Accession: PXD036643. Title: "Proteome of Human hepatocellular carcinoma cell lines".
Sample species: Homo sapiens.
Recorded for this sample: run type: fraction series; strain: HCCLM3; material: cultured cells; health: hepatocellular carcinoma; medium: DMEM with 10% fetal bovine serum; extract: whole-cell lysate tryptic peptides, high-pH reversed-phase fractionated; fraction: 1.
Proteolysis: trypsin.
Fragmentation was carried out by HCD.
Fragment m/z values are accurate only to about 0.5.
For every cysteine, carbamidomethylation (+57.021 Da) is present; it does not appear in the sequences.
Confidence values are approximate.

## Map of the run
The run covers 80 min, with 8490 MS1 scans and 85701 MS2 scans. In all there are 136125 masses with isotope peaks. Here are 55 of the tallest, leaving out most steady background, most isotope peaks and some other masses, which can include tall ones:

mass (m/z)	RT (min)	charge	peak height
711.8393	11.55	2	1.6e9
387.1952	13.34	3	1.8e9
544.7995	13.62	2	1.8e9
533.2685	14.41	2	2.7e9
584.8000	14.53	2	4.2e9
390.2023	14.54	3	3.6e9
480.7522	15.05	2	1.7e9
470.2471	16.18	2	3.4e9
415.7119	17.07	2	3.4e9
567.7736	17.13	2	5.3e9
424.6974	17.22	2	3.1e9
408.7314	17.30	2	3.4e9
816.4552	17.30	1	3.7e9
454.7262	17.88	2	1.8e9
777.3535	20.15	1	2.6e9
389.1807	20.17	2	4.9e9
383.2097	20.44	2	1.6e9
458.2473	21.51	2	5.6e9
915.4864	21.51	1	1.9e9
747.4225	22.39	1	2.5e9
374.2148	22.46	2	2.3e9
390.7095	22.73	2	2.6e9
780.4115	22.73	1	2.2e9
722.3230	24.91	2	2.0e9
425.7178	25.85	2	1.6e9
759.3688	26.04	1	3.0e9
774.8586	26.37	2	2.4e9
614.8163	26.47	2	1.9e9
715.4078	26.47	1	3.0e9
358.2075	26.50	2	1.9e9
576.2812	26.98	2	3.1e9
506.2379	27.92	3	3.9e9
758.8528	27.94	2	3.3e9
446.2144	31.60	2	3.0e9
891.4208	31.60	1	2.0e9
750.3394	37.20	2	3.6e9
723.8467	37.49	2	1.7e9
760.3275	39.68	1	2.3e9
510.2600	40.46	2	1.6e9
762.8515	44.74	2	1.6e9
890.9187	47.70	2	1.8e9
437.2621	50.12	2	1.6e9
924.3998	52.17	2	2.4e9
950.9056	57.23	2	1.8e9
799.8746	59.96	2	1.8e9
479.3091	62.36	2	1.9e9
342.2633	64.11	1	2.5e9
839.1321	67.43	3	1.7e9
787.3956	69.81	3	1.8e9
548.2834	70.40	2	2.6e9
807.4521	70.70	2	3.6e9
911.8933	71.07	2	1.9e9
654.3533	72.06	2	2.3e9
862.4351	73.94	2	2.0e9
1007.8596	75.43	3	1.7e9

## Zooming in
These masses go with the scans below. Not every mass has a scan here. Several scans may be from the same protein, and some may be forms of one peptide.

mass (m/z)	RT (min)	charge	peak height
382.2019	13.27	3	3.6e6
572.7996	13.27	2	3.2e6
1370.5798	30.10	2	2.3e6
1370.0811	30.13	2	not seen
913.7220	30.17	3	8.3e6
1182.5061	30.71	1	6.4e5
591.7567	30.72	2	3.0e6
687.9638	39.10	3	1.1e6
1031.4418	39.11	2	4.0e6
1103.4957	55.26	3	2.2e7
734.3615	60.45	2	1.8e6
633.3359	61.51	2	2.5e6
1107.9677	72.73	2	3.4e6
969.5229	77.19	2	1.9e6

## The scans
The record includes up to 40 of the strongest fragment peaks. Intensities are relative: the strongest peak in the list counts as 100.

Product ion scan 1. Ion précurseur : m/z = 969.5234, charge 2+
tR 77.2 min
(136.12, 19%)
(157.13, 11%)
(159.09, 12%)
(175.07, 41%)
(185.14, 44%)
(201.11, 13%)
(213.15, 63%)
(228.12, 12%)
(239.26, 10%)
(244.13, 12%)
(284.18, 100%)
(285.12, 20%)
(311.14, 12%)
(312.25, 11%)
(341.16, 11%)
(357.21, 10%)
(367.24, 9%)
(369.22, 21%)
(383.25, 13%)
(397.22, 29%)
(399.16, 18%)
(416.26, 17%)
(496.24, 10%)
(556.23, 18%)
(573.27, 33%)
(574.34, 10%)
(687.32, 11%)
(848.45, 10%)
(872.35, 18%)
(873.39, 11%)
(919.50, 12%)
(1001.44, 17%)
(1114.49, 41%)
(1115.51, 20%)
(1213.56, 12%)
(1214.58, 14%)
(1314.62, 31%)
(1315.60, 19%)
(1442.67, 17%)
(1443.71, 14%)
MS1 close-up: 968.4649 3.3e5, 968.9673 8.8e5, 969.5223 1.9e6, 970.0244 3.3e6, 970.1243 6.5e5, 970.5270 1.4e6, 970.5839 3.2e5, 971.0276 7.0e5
Potential peptides:
1) LVALVQTVIENANPWDR	very high, 99%
Source protein: Tudor domain-containing protein 7 (TDRD7, Q8NHU6)
What each peak is:
* 157.13 = y1-18
* 159.09 = immonium W
* 175.07 = y1
* 185.14 = a2
* 213.15 = b2
* 284.18 = b3
* 369.22 = a4
* 397.22 = b4
* 496.24 = b5
* 556.23 = y4-17
* 573.27 = y4
* 574.34 = y4 13C
* 687.32 = y5
* 872.35 = y7
* 873.39 = y7 13C
* 919.50 = b9-18
* 1001.44 = y8
* 1114.49 = y9
* 1115.51 = y9 13C
* 1213.56 = y10
* 1314.62 = y11
* 1315.60 = y11 13C
* 1442.67 = y12
* 1443.71 = y12 13C

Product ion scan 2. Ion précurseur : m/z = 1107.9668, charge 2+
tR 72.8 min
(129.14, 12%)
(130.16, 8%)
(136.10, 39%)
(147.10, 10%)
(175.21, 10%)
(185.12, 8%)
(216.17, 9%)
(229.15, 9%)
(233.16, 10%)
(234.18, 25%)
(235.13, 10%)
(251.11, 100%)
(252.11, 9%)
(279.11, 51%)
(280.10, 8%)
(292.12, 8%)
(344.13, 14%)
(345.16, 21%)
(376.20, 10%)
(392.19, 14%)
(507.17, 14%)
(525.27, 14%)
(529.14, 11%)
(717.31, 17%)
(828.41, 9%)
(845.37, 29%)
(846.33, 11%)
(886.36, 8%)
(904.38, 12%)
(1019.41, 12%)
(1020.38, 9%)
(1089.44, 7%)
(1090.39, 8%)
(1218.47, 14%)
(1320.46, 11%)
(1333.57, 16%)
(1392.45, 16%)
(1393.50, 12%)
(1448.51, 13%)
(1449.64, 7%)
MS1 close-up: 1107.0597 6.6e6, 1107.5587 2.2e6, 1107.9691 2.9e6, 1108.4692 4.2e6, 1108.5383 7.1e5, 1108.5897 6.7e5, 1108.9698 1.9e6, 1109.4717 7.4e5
Potential peptides:
1) DYLDFLDDEEDQGIYQSK plus a sodium ion in place of a proton (+21.982 Da), site not determined	high, 90%
Source protein: DNA replication licensing factor MCM3 (MCM3, P25205)
What each peak is:
* 129.14 = y1-18
* 136.10 = immonium Y
* 147.10 = y1
* 216.17 = y2-18
* 234.18 = y2
* 251.11 = a2
* 279.11 = b2
* 344.13 = y3-18
* 345.16 = y3-17
* 392.19 = b3
* 507.17 = b4
* 525.27 = y4
* 1089.44 = y9
* 1218.47 = y10
* 1333.57 = y11
* 1392.45 = b11
* 1393.50 = b11 13C
* 1448.51 = y12
* 1449.64 = y12 13C

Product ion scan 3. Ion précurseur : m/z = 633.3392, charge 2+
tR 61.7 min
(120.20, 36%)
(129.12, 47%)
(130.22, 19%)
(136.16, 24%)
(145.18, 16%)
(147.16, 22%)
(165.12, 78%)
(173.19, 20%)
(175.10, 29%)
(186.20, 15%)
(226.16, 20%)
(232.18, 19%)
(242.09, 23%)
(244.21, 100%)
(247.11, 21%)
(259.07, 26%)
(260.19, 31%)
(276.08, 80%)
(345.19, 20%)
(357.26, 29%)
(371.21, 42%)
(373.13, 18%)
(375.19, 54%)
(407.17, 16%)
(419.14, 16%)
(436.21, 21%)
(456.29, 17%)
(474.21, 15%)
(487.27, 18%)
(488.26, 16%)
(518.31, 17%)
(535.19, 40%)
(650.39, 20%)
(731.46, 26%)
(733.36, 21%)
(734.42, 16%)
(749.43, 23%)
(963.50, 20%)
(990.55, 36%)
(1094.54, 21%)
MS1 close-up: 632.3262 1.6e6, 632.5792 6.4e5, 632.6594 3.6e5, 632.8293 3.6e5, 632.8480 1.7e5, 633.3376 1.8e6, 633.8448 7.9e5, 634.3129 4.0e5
Potential peptides:
1) FQCVFQVLPK	very high, 99%
Source protein: ATR-interacting protein (ATRIP, Q8WXE1)
What each peak is:
* 129.12 = y1-18
* 147.16 = y1
* 226.16 = y2-18
* 244.21 = y2
* 259.07 = b2-17
* 276.08 = b2
* 357.26 = y3
* 419.14 = b3-17
* 436.21 = b3
* 456.29 = y4
* 518.31 = b4-17
* 535.19 = b4
* 731.46 = y6
* 990.55 = y8

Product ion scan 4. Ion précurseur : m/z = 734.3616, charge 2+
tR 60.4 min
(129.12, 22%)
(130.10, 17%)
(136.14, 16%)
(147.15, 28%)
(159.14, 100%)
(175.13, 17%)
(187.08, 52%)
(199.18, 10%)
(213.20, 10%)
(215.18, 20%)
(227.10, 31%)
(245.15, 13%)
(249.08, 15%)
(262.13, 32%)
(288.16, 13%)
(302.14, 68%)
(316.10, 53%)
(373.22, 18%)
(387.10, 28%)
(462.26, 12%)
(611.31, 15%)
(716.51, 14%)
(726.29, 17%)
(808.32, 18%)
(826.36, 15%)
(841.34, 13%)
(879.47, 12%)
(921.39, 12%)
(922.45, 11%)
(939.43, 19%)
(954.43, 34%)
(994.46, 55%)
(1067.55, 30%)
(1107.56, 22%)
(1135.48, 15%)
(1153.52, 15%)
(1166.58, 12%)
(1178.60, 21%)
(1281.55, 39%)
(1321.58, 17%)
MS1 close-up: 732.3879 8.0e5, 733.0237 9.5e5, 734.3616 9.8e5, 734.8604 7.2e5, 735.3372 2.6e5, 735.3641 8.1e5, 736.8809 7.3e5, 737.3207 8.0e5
Potential peptides:
1) SVDVILDDDLVDK, carrying a sodium ion in place of a proton (+21.982 Da) at an undetermined site	high, 90%
Source protein: DNA replication licensing factor MCM3 (MCM3, P25205)
What each peak is:
* 129.12 = y1-18
* 147.15 = y1
* 159.14 = a2
* 187.08 = b2
* 245.15 = y2-17
* 262.13 = y2
* 302.14 = b3
* 373.22 = a4
* 841.34 = y7
* 879.47 = b8
* 954.43 = y8
* 994.46 = b9
* 1067.55 = y9
* 1107.56 = b10
* 1166.58 = y10
* 1178.60 = a11
* 1281.55 = y11
* 1321.58 = b12

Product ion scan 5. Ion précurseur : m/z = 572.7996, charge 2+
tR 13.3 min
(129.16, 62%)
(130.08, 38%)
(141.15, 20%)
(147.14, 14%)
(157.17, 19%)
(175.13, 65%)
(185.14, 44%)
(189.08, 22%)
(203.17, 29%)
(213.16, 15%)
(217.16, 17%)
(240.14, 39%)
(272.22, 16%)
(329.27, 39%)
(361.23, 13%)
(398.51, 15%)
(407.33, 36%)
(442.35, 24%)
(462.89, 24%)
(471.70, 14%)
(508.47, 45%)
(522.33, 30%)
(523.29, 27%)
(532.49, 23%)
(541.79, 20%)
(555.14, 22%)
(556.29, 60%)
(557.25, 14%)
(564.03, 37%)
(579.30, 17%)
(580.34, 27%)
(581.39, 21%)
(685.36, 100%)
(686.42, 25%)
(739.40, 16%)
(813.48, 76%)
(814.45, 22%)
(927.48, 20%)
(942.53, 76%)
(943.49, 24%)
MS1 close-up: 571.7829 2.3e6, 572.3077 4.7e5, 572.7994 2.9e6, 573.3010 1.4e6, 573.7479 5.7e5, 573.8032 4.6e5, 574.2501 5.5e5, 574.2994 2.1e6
Potential peptides:
1) TTEKENLGPR	very high, 99%
Source protein: Ras-related GTP-binding protein B (RRAGB, Q5VZM2)
What each peak is:
* 157.17 = y1-18
* 175.13 = y1 or a2
* 185.14 = b2-18
* 203.17 = b2
* 272.22 = y2
* 329.27 = y3
* 407.33 = y7^2
* 442.35 = y4
* 462.89 = y8-18^2
* 471.70 = y8^2
* 522.33 = y9^2
* 556.29 = y5
* 557.25 = y5 13C
* 564.03 = p-18^2
* 685.36 = y6
* 686.42 = y6 13C
* 813.48 = y7
* 814.45 = y7 13C
* 942.53 = y8
* 943.49 = y8 13C

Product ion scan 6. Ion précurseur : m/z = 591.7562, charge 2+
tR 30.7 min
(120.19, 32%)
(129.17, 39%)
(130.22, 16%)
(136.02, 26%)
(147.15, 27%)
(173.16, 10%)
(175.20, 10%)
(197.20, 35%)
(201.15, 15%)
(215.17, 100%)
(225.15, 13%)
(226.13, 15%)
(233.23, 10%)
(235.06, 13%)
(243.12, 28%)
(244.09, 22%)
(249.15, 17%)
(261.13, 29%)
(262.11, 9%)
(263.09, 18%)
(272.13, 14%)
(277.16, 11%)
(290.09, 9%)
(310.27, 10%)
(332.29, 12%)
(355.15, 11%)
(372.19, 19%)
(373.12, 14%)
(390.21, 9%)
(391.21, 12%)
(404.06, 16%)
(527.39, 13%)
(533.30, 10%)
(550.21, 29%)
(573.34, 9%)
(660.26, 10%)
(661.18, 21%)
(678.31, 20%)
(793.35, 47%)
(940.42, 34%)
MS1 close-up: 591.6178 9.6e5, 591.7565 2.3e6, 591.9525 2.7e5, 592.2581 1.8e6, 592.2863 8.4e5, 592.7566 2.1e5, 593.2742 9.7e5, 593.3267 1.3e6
Potential peptides:
1) ELFDQCENK	very high, 99%
Source protein: ADP-ribosylation factor-binding protein GGA3 (GGA3, Q9NZ52)
What each peak is:
* 120.19 = immonium F
* 129.17 = y1-18
* 147.15 = y1
* 215.17 = a2
* 225.15 = b2-18
* 243.12 = b2
* 261.13 = y2
* 372.19 = b3-18 or y3-18
* 390.21 = y3 or b3
* 527.39 = y8^2
* 550.21 = y4
* 660.26 = y5-18
* 678.31 = y5
* 793.35 = y6
* 940.42 = y7

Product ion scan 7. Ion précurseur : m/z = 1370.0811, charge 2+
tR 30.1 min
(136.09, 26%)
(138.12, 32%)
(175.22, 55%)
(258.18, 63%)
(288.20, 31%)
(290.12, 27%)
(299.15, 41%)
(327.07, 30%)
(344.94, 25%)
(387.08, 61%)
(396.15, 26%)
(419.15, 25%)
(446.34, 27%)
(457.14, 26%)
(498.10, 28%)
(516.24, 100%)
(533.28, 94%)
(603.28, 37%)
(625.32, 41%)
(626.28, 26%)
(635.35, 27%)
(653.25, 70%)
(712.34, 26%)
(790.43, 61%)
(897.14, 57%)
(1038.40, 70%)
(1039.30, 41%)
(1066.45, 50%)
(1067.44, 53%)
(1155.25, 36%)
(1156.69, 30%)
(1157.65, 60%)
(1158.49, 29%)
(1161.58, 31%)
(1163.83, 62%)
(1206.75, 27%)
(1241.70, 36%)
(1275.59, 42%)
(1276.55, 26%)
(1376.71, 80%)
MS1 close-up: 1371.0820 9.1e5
Potential peptides:
1) YYSPCEEHPAETNQNEGAESGTIR	very high, 99%
Source protein: Rho guanine nucleotide exchange factor 35 (ARHGEF35, A5YM69)
What each peak is:
* 175.22 = y1
* 288.20 = y2
* 299.15 = a2
* 327.07 = b2
* 396.15 = b3-18
* 446.34 = y4
* 533.28 = y5
* 653.25 = b5-18
* 790.43 = y8
* 1038.40 = a8
* 1066.45 = b8
* 1161.58 = y11
* 1163.83 = y21^2
* 1275.59 = y12
* 1276.55 = y12 13C
* 1376.71 = y13

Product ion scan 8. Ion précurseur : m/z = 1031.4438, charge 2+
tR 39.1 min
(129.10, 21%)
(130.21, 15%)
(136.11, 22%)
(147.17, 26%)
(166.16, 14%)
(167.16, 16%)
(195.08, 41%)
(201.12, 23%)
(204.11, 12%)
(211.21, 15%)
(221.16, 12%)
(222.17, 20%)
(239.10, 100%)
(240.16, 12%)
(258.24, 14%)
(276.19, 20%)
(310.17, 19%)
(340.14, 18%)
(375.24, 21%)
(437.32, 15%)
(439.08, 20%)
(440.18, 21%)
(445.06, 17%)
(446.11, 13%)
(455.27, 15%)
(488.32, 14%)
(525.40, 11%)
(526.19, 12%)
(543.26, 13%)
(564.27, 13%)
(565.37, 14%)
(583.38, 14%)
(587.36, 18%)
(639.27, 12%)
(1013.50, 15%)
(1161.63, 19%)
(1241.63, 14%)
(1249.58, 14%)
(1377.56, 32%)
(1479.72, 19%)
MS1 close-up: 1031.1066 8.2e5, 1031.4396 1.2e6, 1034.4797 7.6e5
Potential peptides:
1) THTDTESEASILGDSGEYK with a sodium ion in place of a proton (+21.982 Da); the site is not settled	high, 90%
Source protein: Peptidyl-tRNA hydrolase 2, mitochondrial (PTRH2, Q9Y3E5)
What each peak is:
* 129.10 = y1-18
* 136.11 = immonium Y
* 147.17 = y1
* 211.21 = a2
* 221.16 = b2-18
* 239.10 = b2
* 310.17 = y2
* 340.14 = b3
* 437.32 = b4-18
* 439.08 = y3
* 455.27 = b4
* 565.37 = y5-18
* 583.38 = y5
* 1161.63 = y11
* 1377.56 = y13
* 1479.72 = b14

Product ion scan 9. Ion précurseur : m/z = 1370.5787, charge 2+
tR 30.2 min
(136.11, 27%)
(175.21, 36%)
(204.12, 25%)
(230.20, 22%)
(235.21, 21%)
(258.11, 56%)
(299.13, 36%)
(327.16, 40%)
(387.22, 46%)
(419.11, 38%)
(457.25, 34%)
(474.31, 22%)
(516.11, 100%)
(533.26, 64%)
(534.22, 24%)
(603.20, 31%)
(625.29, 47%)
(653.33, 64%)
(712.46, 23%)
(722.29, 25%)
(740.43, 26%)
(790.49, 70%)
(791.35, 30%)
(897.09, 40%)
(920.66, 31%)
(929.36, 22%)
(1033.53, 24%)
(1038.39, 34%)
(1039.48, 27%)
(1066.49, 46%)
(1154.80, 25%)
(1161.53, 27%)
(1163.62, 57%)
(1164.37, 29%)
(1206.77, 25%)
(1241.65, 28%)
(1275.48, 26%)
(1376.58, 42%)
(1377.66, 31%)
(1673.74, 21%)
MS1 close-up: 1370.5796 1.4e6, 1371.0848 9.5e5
Potential peptides:
1) YYSPCEEHPAETNQNEGAESGTIR at M+1	very high, 99%
Source protein: Rho guanine nucleotide exchange factor 35 (ARHGEF35, A5YM69)
What each peak is:
* 175.21 = y1
* 299.13 = a2
* 327.16 = b2
* 533.26 = y5
* 534.22 = y5 13C
* 653.33 = b5-18
* 790.49 = y8
* 791.35 = y8 13C
* 929.36 = b7
* 1033.53 = y10
* 1066.49 = b8
* 1154.80 = y21-18^2
* 1161.53 = y11
* 1163.62 = y21^2 or b9
* 1275.48 = y12
* 1376.58 = y13
* 1377.66 = y13 13C
* 1673.74 = y16

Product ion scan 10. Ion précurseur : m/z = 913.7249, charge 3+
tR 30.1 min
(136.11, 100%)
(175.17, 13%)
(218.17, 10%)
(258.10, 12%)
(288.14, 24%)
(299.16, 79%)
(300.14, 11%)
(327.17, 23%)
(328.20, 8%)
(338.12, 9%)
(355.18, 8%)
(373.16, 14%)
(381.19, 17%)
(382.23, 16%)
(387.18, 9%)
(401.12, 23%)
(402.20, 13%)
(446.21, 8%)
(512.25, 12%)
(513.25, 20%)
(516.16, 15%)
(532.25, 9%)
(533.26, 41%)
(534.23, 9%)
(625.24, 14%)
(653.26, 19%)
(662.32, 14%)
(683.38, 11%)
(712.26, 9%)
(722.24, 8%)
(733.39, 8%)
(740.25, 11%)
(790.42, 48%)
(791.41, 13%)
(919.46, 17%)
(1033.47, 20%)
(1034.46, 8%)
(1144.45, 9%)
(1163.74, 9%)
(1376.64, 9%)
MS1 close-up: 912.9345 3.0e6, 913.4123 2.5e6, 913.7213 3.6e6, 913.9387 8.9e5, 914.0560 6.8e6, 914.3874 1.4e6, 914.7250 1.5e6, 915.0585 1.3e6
Same neutral mass as scan 7, at another charge and at about the same time. The peaks in common include that scan's b2, y1, y2, y4, y5, y8, y13 and y21^2.
Potential peptides:
1) YYSPCEEHPAETNQNEGAESGTIR	very high, 99%
Source protein: Rho guanine nucleotide exchange factor 35 (ARHGEF35, A5YM69)
What each peak is:
* 136.11 = immonium Y
* 175.17 = y1
* 288.14 = y2
* 299.16 = a2
* 327.17 = b2
* 446.21 = y4
* 533.26 = y5
* 534.23 = y5 13C
* 653.26 = b5-18
* 662.32 = y6
* 733.39 = y7
* 790.42 = y8
* 791.41 = y8 13C
* 919.46 = y9
* 1033.47 = y10
* 1034.46 = y10 13C
* 1144.45 = y11-17
* 1163.74 = y21^2
* 1376.64 = y13

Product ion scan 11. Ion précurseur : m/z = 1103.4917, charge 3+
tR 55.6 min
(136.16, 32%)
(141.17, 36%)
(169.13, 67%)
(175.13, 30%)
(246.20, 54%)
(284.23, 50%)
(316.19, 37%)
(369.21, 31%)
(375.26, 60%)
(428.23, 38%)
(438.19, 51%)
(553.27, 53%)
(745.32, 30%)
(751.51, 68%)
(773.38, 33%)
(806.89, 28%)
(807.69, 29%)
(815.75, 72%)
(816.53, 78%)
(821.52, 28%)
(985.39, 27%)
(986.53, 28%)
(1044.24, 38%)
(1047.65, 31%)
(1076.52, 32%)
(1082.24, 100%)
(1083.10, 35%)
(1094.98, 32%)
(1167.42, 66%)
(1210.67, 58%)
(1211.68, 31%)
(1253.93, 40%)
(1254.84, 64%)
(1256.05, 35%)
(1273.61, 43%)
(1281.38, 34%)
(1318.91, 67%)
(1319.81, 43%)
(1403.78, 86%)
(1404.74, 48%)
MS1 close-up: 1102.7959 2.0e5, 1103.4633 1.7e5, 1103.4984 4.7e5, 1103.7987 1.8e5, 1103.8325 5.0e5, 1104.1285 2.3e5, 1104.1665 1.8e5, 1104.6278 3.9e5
Potential peptides:
1) ADPAFGLESSGIAGTTSDEPERIEESGN(deam)DEAR	very low, 30%
2) ADPAFGLESSGIAGTTSDEPERIEESGNDEAR at M+1	very low, 5%
3) another sequence or form	moderate, 65%
Source protein: SWI/SNF complex subunit SMARCC2 (SMARCC2, Q8TAQ2), if the peptide is right
What each peak is, assuming the first:
* 175.13 = y1
* 246.20 = y2
* 284.23 = b3
* 375.26 = y3
* 807.69 = y23^3 or y14-18^2
* 816.53 = y14^2
* 985.39 = y28^3
* 1094.98 = b22^2
* 1167.42 = y22^2
* 1254.84 = y24^2
* 1273.61 = b14
* 1318.91 = y25^2

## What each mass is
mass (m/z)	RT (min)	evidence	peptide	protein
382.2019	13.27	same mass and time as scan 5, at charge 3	TTEKENLGPR	RRAGB
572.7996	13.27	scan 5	TTEKENLGPR	RRAGB
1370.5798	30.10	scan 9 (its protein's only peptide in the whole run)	YYSPCEEHPAETNQNEGAESGTIR at M+1	ARHGEF35 (rests on one peptide)
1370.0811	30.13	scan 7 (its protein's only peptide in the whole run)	YYSPCEEHPAETNQNEGAESGTIR	ARHGEF35 (rests on one peptide)
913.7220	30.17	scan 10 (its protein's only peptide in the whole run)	YYSPCEEHPAETNQNEGAESGTIR	ARHGEF35 (rests on one peptide)
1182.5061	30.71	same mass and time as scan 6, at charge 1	ELFDQCENK	GGA3
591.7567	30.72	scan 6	ELFDQCENK	GGA3
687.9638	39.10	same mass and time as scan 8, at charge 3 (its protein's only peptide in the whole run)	THTDTESEASILGDSGEYK with a sodium ion in place of a proton (+21.982 Da) (unlocalised)	PTRH2 (rests on one peptide)
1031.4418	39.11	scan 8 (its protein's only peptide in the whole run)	THTDTESEASILGDSGEYK + a sodium ion in place of a proton (+21.982 Da) (site open)	PTRH2 (rests on one peptide)
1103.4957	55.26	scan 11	ADPAFGLESSGIAGTTSDEPERIEESGN(deam)DEAR (only a guess)	SMARCC2, if the peptide is right
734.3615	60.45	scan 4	SVDVILDDDLVDK, carrying a sodium ion in place of a proton (+21.982 Da) at an undetermined site	MCM3
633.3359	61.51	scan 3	FQCVFQVLPK	ATRIP
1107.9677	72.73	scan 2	DYLDFLDDEEDQGIYQSK plus a sodium ion in place of a proton (+21.982 Da), site not determined	MCM3
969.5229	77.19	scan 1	LVALVQTVIENANPWDR	TDRD7

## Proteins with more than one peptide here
- Scans 2 and 4: 2 peptides of DNA replication licensing factor MCM3 (MCM3, P25205). These scans cover residues 18-35 and 216-228 of its 808 residues.